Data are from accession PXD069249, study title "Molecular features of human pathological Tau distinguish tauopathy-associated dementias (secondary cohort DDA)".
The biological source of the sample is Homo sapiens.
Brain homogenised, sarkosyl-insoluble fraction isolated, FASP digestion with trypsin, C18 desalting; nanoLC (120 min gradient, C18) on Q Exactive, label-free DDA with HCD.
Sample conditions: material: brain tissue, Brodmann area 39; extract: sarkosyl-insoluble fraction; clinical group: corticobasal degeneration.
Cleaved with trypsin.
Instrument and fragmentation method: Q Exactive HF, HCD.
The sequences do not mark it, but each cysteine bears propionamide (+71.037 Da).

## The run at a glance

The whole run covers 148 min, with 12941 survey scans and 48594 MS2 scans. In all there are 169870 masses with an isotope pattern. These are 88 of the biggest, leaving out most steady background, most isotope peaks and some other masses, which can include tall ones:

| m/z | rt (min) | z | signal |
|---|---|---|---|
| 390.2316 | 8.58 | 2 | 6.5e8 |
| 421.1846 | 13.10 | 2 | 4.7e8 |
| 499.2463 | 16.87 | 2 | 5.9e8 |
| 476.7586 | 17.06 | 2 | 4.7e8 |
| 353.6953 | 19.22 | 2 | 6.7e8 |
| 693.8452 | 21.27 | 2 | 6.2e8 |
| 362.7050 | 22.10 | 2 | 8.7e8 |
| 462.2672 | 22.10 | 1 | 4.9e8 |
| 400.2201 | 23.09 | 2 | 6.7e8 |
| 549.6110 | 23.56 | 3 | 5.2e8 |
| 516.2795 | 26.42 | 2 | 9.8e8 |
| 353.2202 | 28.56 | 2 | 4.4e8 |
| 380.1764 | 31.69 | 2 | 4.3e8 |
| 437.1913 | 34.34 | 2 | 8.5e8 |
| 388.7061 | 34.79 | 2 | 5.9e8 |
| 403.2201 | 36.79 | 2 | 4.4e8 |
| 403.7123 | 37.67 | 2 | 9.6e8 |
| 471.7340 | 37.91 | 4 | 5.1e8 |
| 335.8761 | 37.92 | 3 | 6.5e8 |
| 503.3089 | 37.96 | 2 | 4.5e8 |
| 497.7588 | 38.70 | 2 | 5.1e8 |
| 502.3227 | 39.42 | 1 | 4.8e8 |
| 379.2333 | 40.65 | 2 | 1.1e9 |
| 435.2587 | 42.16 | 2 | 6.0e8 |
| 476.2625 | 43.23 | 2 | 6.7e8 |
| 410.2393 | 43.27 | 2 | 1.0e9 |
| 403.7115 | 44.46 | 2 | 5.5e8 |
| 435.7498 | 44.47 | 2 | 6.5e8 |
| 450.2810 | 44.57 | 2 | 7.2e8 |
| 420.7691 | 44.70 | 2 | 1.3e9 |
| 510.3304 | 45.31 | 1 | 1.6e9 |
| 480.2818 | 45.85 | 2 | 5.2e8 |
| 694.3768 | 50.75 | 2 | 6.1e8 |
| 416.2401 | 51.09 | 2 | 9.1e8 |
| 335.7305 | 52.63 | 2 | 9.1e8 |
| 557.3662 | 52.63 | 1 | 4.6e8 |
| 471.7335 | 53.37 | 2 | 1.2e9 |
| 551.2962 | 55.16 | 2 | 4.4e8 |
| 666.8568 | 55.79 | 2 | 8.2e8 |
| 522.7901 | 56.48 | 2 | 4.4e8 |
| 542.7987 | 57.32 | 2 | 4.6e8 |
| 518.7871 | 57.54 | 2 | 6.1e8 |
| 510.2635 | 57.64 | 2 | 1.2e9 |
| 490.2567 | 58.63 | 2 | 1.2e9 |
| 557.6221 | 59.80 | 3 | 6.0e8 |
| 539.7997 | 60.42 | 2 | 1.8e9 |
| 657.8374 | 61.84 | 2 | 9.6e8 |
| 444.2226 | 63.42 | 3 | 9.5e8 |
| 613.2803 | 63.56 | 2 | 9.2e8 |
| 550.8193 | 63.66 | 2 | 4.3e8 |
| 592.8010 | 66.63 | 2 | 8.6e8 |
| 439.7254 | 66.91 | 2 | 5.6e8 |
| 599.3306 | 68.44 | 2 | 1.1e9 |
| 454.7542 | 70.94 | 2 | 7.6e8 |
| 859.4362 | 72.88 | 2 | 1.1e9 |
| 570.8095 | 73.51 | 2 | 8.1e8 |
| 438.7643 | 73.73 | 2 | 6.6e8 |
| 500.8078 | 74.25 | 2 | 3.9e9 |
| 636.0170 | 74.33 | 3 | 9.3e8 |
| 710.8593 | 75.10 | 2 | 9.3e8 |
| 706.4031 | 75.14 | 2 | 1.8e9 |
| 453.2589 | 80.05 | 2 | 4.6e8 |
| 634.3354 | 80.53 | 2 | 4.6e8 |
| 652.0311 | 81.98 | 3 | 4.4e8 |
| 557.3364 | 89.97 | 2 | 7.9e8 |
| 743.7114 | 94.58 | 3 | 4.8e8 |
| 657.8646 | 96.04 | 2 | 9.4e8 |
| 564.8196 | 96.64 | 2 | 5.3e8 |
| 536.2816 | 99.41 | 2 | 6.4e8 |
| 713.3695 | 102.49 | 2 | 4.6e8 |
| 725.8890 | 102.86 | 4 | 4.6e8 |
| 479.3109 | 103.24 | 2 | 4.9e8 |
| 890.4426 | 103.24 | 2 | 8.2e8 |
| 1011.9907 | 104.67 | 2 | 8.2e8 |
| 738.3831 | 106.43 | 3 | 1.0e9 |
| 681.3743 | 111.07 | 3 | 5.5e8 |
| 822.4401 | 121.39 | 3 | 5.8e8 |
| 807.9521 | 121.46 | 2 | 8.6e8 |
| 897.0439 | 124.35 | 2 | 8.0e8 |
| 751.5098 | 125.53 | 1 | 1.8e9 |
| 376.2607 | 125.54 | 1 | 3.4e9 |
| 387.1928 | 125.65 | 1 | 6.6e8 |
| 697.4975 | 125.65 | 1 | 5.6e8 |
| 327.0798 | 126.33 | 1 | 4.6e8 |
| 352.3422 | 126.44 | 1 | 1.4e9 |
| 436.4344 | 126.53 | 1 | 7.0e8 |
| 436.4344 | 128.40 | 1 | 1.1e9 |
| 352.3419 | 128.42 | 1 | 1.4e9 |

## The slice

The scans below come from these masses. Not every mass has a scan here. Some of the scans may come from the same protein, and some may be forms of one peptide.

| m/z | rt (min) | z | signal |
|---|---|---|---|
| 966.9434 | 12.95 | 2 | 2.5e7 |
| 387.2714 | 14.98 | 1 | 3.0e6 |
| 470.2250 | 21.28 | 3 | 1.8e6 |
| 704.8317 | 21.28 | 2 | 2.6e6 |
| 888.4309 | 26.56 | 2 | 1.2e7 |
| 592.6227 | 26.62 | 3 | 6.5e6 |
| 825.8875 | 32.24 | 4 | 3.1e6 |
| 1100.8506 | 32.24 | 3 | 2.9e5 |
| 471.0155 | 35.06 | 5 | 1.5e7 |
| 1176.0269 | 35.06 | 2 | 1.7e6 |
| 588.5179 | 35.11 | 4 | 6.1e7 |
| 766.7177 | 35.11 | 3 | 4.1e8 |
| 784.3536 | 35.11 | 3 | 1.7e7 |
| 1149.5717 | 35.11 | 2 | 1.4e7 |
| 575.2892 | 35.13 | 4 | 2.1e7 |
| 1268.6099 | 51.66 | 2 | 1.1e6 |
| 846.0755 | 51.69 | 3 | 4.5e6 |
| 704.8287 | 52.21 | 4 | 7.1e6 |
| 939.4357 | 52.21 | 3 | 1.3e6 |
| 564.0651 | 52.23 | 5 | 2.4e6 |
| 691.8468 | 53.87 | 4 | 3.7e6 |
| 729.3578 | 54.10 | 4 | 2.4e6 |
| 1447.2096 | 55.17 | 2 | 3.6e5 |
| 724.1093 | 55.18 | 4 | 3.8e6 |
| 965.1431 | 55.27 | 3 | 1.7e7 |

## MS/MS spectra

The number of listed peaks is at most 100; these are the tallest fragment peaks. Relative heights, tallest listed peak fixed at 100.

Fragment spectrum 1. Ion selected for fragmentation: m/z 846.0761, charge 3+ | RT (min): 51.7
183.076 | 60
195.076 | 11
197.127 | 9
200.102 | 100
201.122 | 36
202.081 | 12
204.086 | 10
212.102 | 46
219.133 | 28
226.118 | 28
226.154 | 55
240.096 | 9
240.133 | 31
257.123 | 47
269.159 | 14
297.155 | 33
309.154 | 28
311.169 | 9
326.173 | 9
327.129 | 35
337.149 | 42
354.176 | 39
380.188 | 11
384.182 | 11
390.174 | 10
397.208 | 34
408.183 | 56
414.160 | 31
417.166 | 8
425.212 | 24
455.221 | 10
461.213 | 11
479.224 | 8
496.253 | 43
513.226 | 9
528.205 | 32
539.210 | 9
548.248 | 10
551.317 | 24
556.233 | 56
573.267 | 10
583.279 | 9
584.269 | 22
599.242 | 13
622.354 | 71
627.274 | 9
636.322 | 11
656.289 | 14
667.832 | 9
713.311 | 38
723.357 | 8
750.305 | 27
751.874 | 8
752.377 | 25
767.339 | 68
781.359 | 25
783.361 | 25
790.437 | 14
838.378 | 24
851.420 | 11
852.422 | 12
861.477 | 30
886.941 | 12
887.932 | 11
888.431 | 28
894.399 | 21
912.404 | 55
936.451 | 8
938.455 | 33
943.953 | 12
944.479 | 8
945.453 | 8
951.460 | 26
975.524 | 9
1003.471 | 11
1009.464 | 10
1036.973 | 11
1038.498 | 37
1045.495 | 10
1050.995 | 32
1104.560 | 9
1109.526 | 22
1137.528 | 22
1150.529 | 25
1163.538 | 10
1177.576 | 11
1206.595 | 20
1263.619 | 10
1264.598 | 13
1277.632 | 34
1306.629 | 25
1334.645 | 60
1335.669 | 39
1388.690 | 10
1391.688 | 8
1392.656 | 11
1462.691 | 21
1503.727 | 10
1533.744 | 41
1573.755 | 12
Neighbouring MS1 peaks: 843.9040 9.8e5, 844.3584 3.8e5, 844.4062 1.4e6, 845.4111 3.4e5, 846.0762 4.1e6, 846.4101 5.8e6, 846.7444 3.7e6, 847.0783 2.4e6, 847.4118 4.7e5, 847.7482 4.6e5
Match: AQGPAASAEEPKPVEAPAANSDQTVT [very strong]
Protein: Brain acid soluble protein 1 (BASP1, P80723)
Interpreted peaks: 200.102 = b2, 622.354 = int. PKPVEA, 183.076 = b2-NH3, 408.183 = b5-NH3, 556.233 = int. PAANSD, 912.404 = b10, 257.123 = b3, 496.253 = b6, 337.149 = b4-NH3, 1533.744 = b16, 354.176 = b4, 201.122 = y2-H2O, 397.208 = int. PVEA, 297.155 = int. GPAA, 240.133 = int. PAA, 219.133 = y2, 226.118 = int. GPA, 1150.529 = b24-H2O++, 783.361 = b9, 425.212 = b5, 551.317 = int. PKPVE, 1462.691 = b15, 894.399 = b10-H2O, 943.953 = b20++, 886.941 = b19++, 1003.471 = y10, 851.420 = b18++, 1009.464 = b11, 583.279 = b7, 311.169 = int. APAA, 240.096 = b3-NH3, 479.224 = b6-NH3

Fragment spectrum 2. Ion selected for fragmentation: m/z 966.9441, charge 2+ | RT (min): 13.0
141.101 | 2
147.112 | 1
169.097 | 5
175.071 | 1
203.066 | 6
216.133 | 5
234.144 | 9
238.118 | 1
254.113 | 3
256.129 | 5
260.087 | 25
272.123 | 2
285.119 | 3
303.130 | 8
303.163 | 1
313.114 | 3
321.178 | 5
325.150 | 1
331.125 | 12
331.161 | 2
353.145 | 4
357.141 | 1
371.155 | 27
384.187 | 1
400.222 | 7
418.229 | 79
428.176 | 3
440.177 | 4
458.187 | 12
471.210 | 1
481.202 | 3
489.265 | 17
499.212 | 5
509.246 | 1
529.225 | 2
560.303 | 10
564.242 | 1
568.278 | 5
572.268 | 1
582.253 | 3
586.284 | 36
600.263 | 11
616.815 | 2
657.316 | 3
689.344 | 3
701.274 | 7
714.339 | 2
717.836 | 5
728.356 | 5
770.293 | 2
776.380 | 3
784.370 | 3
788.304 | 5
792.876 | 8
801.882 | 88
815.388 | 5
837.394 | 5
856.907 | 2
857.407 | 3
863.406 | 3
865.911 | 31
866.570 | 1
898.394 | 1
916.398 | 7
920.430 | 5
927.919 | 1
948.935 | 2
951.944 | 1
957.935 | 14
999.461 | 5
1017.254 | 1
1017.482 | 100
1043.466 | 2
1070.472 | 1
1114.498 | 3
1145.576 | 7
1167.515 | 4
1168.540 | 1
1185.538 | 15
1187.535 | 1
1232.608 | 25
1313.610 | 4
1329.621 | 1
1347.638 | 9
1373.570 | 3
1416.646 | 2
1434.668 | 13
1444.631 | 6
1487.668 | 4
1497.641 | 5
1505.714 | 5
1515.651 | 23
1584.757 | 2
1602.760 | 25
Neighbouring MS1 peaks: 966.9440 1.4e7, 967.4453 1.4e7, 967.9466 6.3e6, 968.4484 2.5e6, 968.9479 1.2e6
Match: SDGAPASDSKPGSSEAAPSSK [very strong]
Protein: Brain acid soluble protein 1 (BASP1, P80723)
Interpreted peaks: 1017.482 = y11, 801.882 = y17++, 418.229 = y4, 586.284 = int. PASDSK, 865.911 = y19++, 371.155 = int. PASD, 1232.608 = y13, 260.087 = b3, 1602.760 = y17, 1515.651 = b17, 489.265 = y5, 957.935 = precursor-H2O++, 1434.668 = y15, 331.125 = b4, 458.187 = int. PASDS, 560.303 = y6, 234.144 = y2, 1347.638 = y14, 792.876 = y17-H2O++, 303.130 = a4, 916.398 = b10, 400.222 = y4-H2O, 701.274 = b8, 1145.576 = y12, 203.066 = b2, 499.212 = b6, 717.836 = y15++, 169.097 = int. AP, 321.178 = y3, 920.430 = y10, 837.394 = y18++, 256.129 = int. PAS, 1505.714 = y16, 216.133 = y2-H2O, 1497.641 = b17-H2O, 788.304 = b9, 1487.668 = a17, 857.407 = y19-H2O++ isotope, 863.406 = y9, 481.202 = b6-H2O, 428.176 = b5, 254.113 = int. EAA-H2O, 313.114 = b4-H2O, 1373.570 = b15, 776.380 = y8, 689.344 = y7, 529.225 = int. PGSSEA, 856.907 = y19-H2O++, 141.101 = int. AP-CO, 616.815 = y13++, 770.293 = b9-H2O, 1584.757 = y17-H2O, 1416.646 = y15-H2O, 272.123 = int. EAA, 331.161 = int. DSK, 303.163 = y3-H2O, 238.118 = int. PAS-H2O, 898.394 = b10-H2O, 147.112 = y1, 175.071 = a2, 1329.621 = y14-H2O, 509.246 = y11++, 1070.472 = b12

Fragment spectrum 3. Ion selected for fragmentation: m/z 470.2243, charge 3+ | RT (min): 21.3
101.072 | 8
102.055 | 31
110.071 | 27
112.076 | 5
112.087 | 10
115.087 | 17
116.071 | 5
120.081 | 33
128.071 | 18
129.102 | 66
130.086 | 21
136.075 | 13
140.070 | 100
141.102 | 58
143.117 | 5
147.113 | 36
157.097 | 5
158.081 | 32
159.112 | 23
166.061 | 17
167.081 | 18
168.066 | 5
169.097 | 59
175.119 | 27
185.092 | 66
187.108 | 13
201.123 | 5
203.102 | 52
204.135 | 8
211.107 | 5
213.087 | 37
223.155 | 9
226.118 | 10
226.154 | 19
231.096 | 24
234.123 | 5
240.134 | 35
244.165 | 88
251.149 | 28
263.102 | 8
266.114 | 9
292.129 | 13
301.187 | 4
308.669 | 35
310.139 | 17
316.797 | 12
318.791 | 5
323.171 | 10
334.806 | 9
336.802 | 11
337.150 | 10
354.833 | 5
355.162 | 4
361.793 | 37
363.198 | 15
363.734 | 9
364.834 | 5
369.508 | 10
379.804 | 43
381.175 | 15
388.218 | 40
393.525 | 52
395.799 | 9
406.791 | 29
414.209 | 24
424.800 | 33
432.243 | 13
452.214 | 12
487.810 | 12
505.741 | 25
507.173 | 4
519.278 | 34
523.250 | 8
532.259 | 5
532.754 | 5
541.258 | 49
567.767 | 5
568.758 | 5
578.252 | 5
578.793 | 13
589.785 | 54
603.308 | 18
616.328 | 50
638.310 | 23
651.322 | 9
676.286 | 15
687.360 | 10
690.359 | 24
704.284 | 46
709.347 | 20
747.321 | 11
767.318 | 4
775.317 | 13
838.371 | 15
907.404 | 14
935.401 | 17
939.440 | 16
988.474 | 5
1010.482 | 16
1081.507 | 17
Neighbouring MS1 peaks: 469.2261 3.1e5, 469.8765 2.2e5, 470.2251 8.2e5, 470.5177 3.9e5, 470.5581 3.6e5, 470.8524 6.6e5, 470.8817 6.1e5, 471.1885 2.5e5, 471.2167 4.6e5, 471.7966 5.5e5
Match: ETPAATEAPSSTPK and a sodium ion in place of a proton (+21.982 Da), position not fixed by the fragments [strong]
Protein: Brain acid soluble protein 1 (BASP1, P80723)
Interpreted peaks: 244.165 = y2, 129.102 = y1-H2O, 589.785 = y12++, 203.102 = a2, 393.525 = y12+++, 616.328 = y6, 541.258 = y11++, 704.284 = b7-H2O, 213.087 = b2-H2O, 147.113 = y1, 240.134 = int. PAA, 308.669 = y6++, 519.278 = y5, 102.055 = a1, 505.741 = y10++, 231.096 = b2, 130.086 = y1-NH3, 226.154 = y2-H2O, 1081.507 = y11, 310.139 = b3-H2O, 939.440 = y9, 1010.482 = y10, 381.175 = b4-H2O, 775.317 = b8-H2O, 432.243 = y4, 452.214 = b5-H2O, 687.360 = y7, 532.259 = y11-H2O++

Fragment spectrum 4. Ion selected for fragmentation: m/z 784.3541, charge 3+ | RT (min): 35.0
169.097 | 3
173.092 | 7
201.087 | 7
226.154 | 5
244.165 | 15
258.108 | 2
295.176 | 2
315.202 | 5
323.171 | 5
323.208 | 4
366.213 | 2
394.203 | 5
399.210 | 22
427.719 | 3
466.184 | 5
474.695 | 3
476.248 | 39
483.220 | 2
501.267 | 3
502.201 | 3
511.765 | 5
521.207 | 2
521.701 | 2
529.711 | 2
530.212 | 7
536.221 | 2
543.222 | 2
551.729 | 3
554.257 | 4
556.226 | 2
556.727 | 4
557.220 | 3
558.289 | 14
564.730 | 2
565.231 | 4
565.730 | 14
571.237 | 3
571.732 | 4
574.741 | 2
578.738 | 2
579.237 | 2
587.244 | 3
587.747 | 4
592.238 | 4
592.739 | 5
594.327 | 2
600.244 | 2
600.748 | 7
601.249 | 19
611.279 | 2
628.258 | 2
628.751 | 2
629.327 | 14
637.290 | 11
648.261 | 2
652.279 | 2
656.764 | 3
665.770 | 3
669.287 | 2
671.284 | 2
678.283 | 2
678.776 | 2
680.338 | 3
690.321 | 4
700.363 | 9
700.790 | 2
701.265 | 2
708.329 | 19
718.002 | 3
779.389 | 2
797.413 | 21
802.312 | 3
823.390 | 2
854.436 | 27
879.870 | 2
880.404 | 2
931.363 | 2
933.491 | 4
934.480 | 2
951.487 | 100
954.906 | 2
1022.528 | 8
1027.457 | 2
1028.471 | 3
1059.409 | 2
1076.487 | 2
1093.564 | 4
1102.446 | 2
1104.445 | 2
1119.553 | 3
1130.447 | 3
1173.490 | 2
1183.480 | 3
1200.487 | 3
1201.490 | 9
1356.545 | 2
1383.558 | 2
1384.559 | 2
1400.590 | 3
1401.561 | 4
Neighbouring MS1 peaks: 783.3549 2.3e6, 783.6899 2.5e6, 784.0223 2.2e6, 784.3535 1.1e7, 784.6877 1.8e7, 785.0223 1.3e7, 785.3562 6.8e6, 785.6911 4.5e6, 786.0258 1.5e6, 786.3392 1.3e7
Match: AEPPKAPEQEQAAPGPAAGGEAPK, carrying an iron(III) ion in place of three protons (+52.911 Da) at an undetermined site [strong]
Protein: Brain acid soluble protein 1 (BASP1, P80723)
Interpreted peaks: 951.487 = y11, 476.248 = y11++, 854.436 = y10, 399.210 = y9++, 797.413 = y9, 244.165 = y2, 629.327 = y7, 558.289 = y6, 700.363 = y8, 1022.528 = y12, 173.092 = a2, 201.087 = b2, 323.171 = int. APGP, 315.202 = y3, 226.154 = y2-H2O, 511.765 = y12++, 323.208 = int. PPK, 1093.564 = y13, 933.491 = y11-H2O, 1130.447 = b10, 427.719 = y10++, 501.267 = y5, 169.097 = int. AP, 656.764 = b12-NH3++, 594.327 = b6, 700.790 = b13++, 1384.559 = b13-NH3 isotope, 483.220 = int. PAAGGE, 258.108 = int. QE, 1383.558 = b13-NH3, 1027.457 = y21++

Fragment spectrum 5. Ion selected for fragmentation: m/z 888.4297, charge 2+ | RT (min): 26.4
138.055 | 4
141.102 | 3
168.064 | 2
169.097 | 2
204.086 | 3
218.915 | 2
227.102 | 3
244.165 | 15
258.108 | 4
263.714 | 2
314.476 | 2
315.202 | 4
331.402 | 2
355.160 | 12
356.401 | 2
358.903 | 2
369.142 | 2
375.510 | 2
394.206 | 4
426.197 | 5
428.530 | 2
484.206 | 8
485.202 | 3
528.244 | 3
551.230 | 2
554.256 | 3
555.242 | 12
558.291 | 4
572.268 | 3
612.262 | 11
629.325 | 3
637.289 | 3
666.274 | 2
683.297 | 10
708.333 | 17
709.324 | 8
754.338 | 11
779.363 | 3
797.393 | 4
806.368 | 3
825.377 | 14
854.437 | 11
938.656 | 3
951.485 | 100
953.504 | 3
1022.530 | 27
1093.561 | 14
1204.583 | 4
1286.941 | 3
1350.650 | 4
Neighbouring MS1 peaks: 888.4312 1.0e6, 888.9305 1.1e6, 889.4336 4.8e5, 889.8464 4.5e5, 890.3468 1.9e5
Relative to scan 4, this peptide measures about 575.20 Da lighter. The peaks in common include scan 4's y2, y3, y6, y7, y10, y11, y12 and y13. Shifted by that mass: scan 4's b10 to 555.242 (b5 here).
Match: APEQEQAAPGPAAGGEAPK [very strong]
Protein: Brain acid soluble protein 1 (BASP1, P80723)
Interpreted peaks: 951.485 = y11, 1022.530 = y12, 244.165 = y2, 1093.561 = y13, 825.377 = b8, 355.160 = int. PEQ, 555.242 = b5, 754.338 = b7, 854.437 = y10, 612.262 = int. PEQEQ, 683.297 = b6, 484.206 = int. PEQE, 426.197 = b4, 315.202 = y3, 558.291 = y6, 1204.583 = y14-NH3, 258.108 = int. EQ, 394.206 = int. PGPAA, 1350.650 = y15, 141.102 = a2, 629.325 = y7, 227.102 = int. PE, 666.274 = b6-NH3, 169.097 = b2

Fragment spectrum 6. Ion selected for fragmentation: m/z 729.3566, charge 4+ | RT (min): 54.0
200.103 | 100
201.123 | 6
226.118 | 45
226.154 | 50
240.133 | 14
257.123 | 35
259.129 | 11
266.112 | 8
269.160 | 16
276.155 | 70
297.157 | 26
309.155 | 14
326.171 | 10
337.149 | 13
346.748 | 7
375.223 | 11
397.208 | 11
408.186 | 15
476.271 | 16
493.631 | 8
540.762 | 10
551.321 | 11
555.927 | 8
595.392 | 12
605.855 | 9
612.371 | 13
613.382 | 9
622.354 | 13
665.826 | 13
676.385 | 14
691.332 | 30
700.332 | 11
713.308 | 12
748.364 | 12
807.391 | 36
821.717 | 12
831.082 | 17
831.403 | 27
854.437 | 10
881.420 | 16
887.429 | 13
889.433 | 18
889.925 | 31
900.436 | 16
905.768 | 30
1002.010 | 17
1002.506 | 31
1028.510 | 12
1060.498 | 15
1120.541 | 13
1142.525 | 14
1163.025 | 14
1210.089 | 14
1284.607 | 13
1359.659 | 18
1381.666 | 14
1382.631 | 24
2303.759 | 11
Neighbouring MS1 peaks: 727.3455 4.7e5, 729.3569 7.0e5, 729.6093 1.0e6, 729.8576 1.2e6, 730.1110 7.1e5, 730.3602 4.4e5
Match: AQGPAASAEEPKPVEAPAANSDQTVTVKE with a sodium ion in place of a proton (+21.982 Da); the site is not settled [weak]
Protein: Brain acid soluble protein 1 (BASP1, P80723), if the peptide is right
Interpreted peaks: 200.103 = b2, 276.155 = y2, 226.154 = int. PK, 226.118 = int. GPA, 807.391 = b17-NH3++, 257.123 = b3, 1002.506 = y19++ isotope, 905.768 = y27+++, 691.332 = y13++, 297.157 = int. GPAA, 889.433 = y17++, 1002.010 = y19++, 476.271 = y4, 408.186 = b5-NH3, 1210.089 = y23++, 1142.525 = y10, 240.133 = int. PAA, 1381.666 = y13, 676.385 = y6, 1284.607 = y12, 622.354 = int. PKPVEA, 1120.541 = b12-NH3, 337.149 = b4-NH3, 397.208 = int. PVEA, 551.321 = int. PKPVE, 259.129 = y2-NH3, 375.223 = y3, 326.171 = int. PVE, 201.123 = int. TV

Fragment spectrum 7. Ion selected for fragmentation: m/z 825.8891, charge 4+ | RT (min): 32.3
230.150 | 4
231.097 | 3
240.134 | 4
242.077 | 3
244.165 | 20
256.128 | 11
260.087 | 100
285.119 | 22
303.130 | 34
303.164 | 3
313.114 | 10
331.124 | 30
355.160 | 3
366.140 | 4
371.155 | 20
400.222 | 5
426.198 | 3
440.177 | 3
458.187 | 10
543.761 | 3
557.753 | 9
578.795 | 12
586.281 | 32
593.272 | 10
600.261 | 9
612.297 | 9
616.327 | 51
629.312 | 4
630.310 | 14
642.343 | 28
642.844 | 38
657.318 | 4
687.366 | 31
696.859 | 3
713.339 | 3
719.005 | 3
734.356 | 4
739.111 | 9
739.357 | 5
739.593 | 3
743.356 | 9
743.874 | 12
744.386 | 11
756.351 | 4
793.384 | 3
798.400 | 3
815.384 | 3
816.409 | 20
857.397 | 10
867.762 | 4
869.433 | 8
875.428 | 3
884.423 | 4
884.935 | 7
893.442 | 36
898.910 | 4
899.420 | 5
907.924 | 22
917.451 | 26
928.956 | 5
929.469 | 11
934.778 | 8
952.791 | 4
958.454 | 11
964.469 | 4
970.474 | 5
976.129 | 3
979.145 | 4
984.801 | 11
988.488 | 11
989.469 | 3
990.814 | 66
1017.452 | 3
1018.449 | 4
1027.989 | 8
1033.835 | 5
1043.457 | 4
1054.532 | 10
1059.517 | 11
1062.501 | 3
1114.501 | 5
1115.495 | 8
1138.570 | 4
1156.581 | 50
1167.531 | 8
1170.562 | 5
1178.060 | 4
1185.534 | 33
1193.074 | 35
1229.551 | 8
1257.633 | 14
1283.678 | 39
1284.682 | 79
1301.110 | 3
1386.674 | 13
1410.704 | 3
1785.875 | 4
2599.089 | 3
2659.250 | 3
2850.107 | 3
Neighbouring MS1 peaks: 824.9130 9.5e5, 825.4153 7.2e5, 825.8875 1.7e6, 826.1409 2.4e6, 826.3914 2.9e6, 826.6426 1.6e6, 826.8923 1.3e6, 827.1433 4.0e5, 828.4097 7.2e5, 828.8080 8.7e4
Against scan 2, this peptide measures about 1367.65 Da heavier. The peaks in common include scan 2's b3 and b4. Moved by the same mass, divided by the ion's charge: that scan's y4 to 1785.875 (y18 here), y11++ to 1193.074 (y25++ here).
Match: SDGAPASDSKPGSSEAAPSSKETPAATEAPSSTPK [very strong]
Protein: Brain acid soluble protein 1 (BASP1, P80723)
Interpreted peaks: 260.087 = b3, 990.814 = y31+++, 616.327 = y6, 1156.581 = y12, 893.442 = y18++, 1193.074 = y25++, 303.130 = a4, 586.281 = int. PASDSK, 687.366 = y7, 331.124 = b4, 917.451 = y9, 371.155 = int. PASD, 244.165 = y2, 816.409 = y8, 1257.633 = y13, 630.310 = int. PSSKET, 1386.674 = y14, 578.795 = y12++, 256.128 = int. PAS, 1059.517 = y11, 988.488 = y10, 958.454 = y30+++, 458.187 = int. PASDS, 313.114 = b4-H2O, 934.778 = y29+++, 884.935 = y18-NH3++, 970.474 = y10-H2O, 928.956 = y19++, 629.312 = y13++, 1138.570 = y12-H2O, 964.469 = y20++, 240.134 = int. APA, 1785.875 = y18, 231.097 = int. ET, 242.077 = b3-H2O, 798.400 = y8-H2O, 303.164 = int. SSK

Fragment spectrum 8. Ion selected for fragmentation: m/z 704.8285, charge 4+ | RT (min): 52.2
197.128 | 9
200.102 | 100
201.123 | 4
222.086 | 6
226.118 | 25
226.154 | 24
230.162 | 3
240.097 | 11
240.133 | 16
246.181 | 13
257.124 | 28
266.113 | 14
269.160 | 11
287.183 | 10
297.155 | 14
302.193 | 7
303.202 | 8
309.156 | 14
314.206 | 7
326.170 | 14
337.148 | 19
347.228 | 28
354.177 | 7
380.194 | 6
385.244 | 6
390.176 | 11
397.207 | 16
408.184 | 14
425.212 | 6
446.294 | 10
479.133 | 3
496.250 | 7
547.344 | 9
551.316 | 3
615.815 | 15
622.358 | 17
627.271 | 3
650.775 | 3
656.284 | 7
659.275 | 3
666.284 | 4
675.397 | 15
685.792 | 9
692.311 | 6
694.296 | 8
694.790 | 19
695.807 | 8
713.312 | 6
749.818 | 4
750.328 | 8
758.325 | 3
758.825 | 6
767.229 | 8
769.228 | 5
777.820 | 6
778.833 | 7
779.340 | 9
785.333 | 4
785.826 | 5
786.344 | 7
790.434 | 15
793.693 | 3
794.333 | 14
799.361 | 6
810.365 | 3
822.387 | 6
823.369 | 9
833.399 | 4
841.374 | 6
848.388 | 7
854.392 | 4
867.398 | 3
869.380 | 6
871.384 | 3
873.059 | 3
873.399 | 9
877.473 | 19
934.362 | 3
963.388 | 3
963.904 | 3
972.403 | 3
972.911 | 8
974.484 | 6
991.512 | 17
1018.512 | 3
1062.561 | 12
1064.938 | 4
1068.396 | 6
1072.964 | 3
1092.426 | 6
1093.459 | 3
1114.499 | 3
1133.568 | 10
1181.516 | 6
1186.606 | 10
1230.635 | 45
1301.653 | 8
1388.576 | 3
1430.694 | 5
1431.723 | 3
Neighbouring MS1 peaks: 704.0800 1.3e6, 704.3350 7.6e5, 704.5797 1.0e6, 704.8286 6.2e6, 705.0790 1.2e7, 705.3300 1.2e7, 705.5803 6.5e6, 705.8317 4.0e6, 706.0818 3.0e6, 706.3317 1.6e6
Relative to scan 1, this peptide measures about 280.08 Da heavier. Shared peaks include scan 1's b2, b3, b4, b5 and b6.
Match: AQGPAASAEEPKPVEAPAANSDQTVTVK with an iron(III) ion in place of three protons (+52.911 Da) (unlocalised) [strong]
Protein: Brain acid soluble protein 1 (BASP1, P80723)
Interpreted peaks: 200.102 = b2, 1230.635 = y12, 257.124 = b3, 347.228 = y3, 226.118 = int. GPA, 226.154 = int. PK, 337.148 = b4-NH3, 877.473 = y8, 991.512 = y9, 622.358 = int. PKPVEA, 397.207 = int. PVEA, 240.133 = int. PAA, 615.815 = y12++, 675.397 = y6, 790.434 = y7, 408.184 = b5-NH3, 297.155 = int. GPAA, 326.170 = int. PVE, 246.181 = y2, 1062.561 = y10, 240.097 = b3-NH3, 446.294 = y4, 1133.568 = y11, 547.344 = y5, 873.399 = y26+++ isotope, 197.128 = int. PV, 1301.653 = y13, 354.177 = b4, 496.250 = b6, 974.484 = y9-NH3, 425.212 = b5, 869.380 = b18-NH3++, 758.825 = b15++ isotope, 1430.694 = y14, 749.818 = b15-NH3++, 201.123 = int. TV, 785.333 = b16-NH3++, 758.325 = b15++, 551.316 = int. PKPVE, 873.059 = y26+++

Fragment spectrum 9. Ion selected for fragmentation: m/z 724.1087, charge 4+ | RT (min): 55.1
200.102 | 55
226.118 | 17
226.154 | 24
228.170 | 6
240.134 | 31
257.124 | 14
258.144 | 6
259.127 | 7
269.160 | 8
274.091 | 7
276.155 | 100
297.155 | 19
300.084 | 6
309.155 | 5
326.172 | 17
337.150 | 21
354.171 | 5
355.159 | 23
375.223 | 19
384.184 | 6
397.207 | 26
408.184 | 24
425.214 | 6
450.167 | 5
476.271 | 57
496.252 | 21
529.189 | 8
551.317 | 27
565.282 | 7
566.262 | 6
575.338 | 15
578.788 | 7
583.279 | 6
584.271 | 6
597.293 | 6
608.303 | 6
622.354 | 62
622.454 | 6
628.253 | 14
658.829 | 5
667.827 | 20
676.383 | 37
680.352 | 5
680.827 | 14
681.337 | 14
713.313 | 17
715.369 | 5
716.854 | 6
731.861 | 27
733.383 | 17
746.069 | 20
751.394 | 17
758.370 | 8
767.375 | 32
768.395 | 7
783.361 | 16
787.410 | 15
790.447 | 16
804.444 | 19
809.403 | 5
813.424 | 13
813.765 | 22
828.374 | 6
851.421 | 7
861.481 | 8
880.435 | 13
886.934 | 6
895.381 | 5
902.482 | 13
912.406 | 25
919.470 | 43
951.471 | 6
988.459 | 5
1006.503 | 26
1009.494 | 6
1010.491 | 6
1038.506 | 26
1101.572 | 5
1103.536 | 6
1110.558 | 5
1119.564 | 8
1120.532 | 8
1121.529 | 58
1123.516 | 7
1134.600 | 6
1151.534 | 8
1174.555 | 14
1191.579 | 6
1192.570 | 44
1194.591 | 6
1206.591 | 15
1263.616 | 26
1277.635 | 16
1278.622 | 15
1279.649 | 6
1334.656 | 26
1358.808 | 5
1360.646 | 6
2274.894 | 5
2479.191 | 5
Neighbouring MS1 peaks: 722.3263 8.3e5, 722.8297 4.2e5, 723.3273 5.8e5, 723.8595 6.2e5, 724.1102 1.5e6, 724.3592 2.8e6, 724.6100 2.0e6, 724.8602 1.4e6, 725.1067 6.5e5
Compared with scan 1, the neutral mass is about 357.20 Da heavier. Recurring here: scan 1's b4, b5, b6, b7, b9, b10, b18++ and b19++. Moved by the same mass: that scan's y10 to 1360.646 (y13 here).
Match: AQGPAASAEEPKPVEAPAAN(+0.98)SDQTVTVKE [very strong]
Protein: Brain acid soluble protein 1 (BASP1, P80723)
Interpreted peaks: 276.155 = y2, 622.354 = int. PKPVEA, 1121.529 = y10, 476.271 = y4, 200.102 = b2, 1192.570 = y11, 919.470 = y8, 676.383 = y6, 767.375 = b16++, 240.134 = int. PAA, 731.861 = b15++, 551.317 = int. PKPVE, 1006.503 = y9, 1263.616 = y12, 397.207 = int. PVEA, 912.406 = b10, 408.184 = b5-NH3, 226.154 = int. PK, 355.159 = int. PAAN(+0.98), 337.150 = b4-NH3, 496.252 = b6, 297.155 = int. GPAA, 804.444 = y7, 375.223 = y3, 326.172 = int. PVE, 226.118 = int. GPA, 783.361 = b9, 575.338 = y5, 787.410 = y7-NH3, 257.124 = b3, 680.827 = y13++, 1174.555 = y11-H2O, 758.370 = b16-H2O++, 1151.534 = b24-NH3++, 1120.532 = y21++, 259.127 = y2-NH3, 851.421 = b18++, 258.144 = y2-H2O, 566.262 = b7-NH3, 228.170 = int. VK, 1360.646 = y13, 583.279 = b7, 886.934 = b19++, 425.214 = b5, 895.381 = b10-NH3, 658.829 = b14-NH3++, 354.171 = b4

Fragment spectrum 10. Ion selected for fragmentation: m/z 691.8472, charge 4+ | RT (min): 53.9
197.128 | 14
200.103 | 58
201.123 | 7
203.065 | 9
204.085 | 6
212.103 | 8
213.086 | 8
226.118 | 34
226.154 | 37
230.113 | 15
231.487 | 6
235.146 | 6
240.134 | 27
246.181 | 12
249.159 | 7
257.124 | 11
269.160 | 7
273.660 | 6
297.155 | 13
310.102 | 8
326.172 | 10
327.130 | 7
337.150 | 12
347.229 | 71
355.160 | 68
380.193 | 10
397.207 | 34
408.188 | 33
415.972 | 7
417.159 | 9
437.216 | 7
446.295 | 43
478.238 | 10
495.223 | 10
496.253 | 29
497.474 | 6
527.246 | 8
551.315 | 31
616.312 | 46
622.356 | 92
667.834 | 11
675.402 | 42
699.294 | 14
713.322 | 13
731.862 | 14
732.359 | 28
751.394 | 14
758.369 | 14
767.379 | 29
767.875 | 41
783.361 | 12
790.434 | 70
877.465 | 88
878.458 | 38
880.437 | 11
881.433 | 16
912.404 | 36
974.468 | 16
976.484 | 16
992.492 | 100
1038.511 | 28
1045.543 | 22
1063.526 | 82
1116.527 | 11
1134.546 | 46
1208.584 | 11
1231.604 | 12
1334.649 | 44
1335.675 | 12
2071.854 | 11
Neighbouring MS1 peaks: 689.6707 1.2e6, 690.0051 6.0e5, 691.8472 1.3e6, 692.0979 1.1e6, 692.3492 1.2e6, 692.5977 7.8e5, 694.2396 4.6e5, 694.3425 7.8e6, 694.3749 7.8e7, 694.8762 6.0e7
Compared with scan 9, this peptide measures about 129.05 Da lighter. Shared peaks include scan 9's b2, b3, b6, b9, b10, b15++ and b16++. Moved by the same mass: that scan's y3 to 246.181 (y2 here), y4 to 347.229 (y3 here), y5 to 446.295 (y4 here), y7 to 675.402 (y6 here), y8 to 790.434 (y7 here).
Match: AQGPAASAEEPKPVEAPAAN(+0.98)SDQTVTVK [very strong]
Protein: Brain acid soluble protein 1 (BASP1, P80723)
Interpreted peaks: 992.492 = y9, 622.356 = int. PKPVEA, 877.465 = y8, 1063.526 = y10, 347.229 = y3, 790.434 = y7, 355.160 = int. PAAN(+0.98), 200.103 = b2, 616.312 = y12++, 446.295 = y4, 675.402 = y6, 767.875 = b16++ isotope, 878.458 = y17++, 226.154 = int. PK, 912.404 = b10, 397.207 = int. PVEA, 226.118 = int. GPA, 408.188 = b5-NH3, 551.315 = int. PKPVE, 496.253 = b6, 767.379 = b16++, 240.134 = int. PAA, 230.113 = int. QT, 731.862 = b15++, 197.128 = int. PV, 758.369 = b16-H2O++, 297.155 = int. GPAA, 783.361 = b9, 246.181 = y2, 337.150 = b4-NH3, 1231.604 = y12, 257.124 = b3, 326.172 = int. PVE, 478.238 = b6-H2O, 203.065 = int. N(+0.98)S, 417.159 = int. SAEE, 212.103 = int. QT-H2O, 527.246 = int. PAASAE, 201.123 = int. TV

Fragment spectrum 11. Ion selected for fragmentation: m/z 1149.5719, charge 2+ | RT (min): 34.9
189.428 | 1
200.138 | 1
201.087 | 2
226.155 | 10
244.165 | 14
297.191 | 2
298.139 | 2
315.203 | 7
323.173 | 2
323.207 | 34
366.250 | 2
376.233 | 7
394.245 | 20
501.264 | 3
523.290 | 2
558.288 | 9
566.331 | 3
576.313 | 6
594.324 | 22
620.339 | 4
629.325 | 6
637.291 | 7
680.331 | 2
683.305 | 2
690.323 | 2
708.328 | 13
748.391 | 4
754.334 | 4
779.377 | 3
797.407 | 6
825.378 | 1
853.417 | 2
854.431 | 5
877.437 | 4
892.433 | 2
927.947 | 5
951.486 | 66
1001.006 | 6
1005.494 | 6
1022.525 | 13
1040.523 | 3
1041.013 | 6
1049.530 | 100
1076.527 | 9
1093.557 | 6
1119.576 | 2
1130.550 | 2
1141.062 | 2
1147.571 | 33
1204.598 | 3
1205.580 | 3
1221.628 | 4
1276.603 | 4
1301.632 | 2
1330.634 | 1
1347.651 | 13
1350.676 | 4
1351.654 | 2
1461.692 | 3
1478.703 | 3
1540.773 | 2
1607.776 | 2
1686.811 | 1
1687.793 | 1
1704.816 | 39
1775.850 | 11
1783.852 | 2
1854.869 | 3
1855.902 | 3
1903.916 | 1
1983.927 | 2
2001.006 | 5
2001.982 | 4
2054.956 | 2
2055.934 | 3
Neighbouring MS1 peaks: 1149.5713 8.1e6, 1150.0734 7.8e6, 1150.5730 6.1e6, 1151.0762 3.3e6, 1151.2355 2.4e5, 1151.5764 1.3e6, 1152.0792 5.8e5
Against scan 4, this peptide measures about 52.91 Da lighter. The peaks in common include scan 4's y5, y6, y7, y9, y10, y11, y12 and y13. Shifted by that mass, divided by the ion's charge: that scan's y21++ to 1001.006.
Match: AEPPKAPEQEQAAPGPAAGGEAPK [very strong]
Protein: Brain acid soluble protein 1 (BASP1, P80723)
Interpreted peaks: 1049.530 = y22++, 951.486 = y11, 1704.816 = y18, 323.207 = int. PPK, 594.324 = b6, 394.245 = int. PPKA, 244.165 = y2, 1022.525 = y12, 1347.651 = b13, 1775.850 = y19, 226.155 = y2-H2O, 558.288 = y6, 1076.527 = b23++, 315.203 = y3, 1093.557 = y13, 1041.013 = y22-NH3++, 797.407 = y9, 1001.006 = y21++, 1005.494 = y12-NH3, 629.325 = y7, 576.313 = b6-H2O, 854.431 = y10, 927.947 = b20++, 2001.006 = y21, 1221.628 = y14, 620.339 = int. PPKAPE, 1350.676 = y15, 1276.603 = b12, 1040.523 = y22-H2O++, 1478.703 = y16, 1854.869 = b20, 1461.692 = y16-NH3, 501.264 = y5, 1205.580 = b11, 566.331 = a6, 1204.598 = y14-NH3, 298.139 = b3, 523.290 = b5, 201.087 = b2, 297.191 = y3-H2O, 2054.956 = b22, 1141.062 = precursor-NH3++, 1607.776 = y17, 1983.927 = b21, 323.173 = int. APGP, 200.138 = int. KA, 1687.793 = y18-NH3, 1903.916 = y20, 1330.634 = b13-NH3, 1686.811 = y18-H2O

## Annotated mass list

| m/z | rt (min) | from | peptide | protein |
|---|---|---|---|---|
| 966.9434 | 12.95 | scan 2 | SDGAPASDSKPGSSEAAPSSK | BASP1 |
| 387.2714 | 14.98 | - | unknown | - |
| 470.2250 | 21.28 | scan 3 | ETPAATEAPSSTPK with a sodium ion in place of a proton (+21.982 Da); the site is not settled | BASP1 |
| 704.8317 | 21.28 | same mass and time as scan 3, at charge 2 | ETPAATEAPSSTPK and a sodium ion in place of a proton (+21.982 Da), position not fixed by the fragments | BASP1 |
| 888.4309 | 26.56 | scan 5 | APEQEQAAPGPAAGGEAPK | BASP1 |
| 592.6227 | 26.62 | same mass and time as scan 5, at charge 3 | APEQEQAAPGPAAGGEAPK | BASP1 |
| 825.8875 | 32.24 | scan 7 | SDGAPASDSKPGSSEAAPSSKETPAATEAPSSTPK | BASP1 |
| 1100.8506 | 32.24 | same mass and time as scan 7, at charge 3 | SDGAPASDSKPGSSEAAPSSKETPAATEAPSSTPK | BASP1 |
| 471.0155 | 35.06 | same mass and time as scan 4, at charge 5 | AEPPKAPEQEQAAPGPAAGGEAPK plus an iron(III) ion in place of three protons (+52.911 Da), site not determined | BASP1 |
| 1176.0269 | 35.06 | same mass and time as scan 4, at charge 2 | AEPPKAPEQEQAAPGPAAGGEAPK with an iron(III) ion in place of three protons (+52.911 Da) (unlocalised) | BASP1 |
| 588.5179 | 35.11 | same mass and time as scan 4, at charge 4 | AEPPKAPEQEQAAPGPAAGGEAPK with an iron(III) ion in place of three protons (+52.911 Da); the site is not settled | BASP1 |
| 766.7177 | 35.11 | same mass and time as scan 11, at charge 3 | AEPPKAPEQEQAAPGPAAGGEAPK | BASP1 |
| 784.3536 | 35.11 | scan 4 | AEPPKAPEQEQAAPGPAAGGEAPK and an iron(III) ion in place of three protons (+52.911 Da), position not fixed by the fragments | BASP1 |
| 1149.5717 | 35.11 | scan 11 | AEPPKAPEQEQAAPGPAAGGEAPK | BASP1 |
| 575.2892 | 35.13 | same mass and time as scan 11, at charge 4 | AEPPKAPEQEQAAPGPAAGGEAPK | BASP1 |
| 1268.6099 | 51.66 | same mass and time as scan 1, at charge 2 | AQGPAASAEEPKPVEAPAANSDQTVT | BASP1 |
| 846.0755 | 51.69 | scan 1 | AQGPAASAEEPKPVEAPAANSDQTVT | BASP1 |
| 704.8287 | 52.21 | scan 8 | AQGPAASAEEPKPVEAPAANSDQTVTVK plus an iron(III) ion in place of three protons (+52.911 Da), site not determined | BASP1 |
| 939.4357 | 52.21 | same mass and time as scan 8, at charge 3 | AQGPAASAEEPKPVEAPAANSDQTVTVK with an iron(III) ion in place of three protons (+52.911 Da) (unlocalised) | BASP1 |
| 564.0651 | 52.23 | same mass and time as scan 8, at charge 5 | AQGPAASAEEPKPVEAPAANSDQTVTVK with an iron(III) ion in place of three protons (+52.911 Da) (unlocalised) | BASP1 |
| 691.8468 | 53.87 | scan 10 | AQGPAASAEEPKPVEAPAAN(+0.98)SDQTVTVK | BASP1 |
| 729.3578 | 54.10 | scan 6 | AQGPAASAEEPKPVEAPAANSDQTVTVKE + a sodium ion in place of a proton (+21.982 Da) (site open) (only a guess) | BASP1, if the peptide is right |
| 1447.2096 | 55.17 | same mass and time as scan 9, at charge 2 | AQGPAASAEEPKPVEAPAAN(+0.98)SDQTVTVKE | BASP1 |
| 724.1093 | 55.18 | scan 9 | AQGPAASAEEPKPVEAPAAN(+0.98)SDQTVTVKE | BASP1 |
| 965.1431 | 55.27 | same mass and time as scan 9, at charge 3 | AQGPAASAEEPKPVEAPAAN(+0.98)SDQTVTVKE | BASP1 |

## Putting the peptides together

- Scans 1, 2, 3, 4, 5, 7, 8, 9, 10 and 11: 8 peptides of Brain acid soluble protein 1 (BASP1, P80723). These scans cover residues 98-121 and 164-227 of its 227 residues. Scan 6 may belong here too.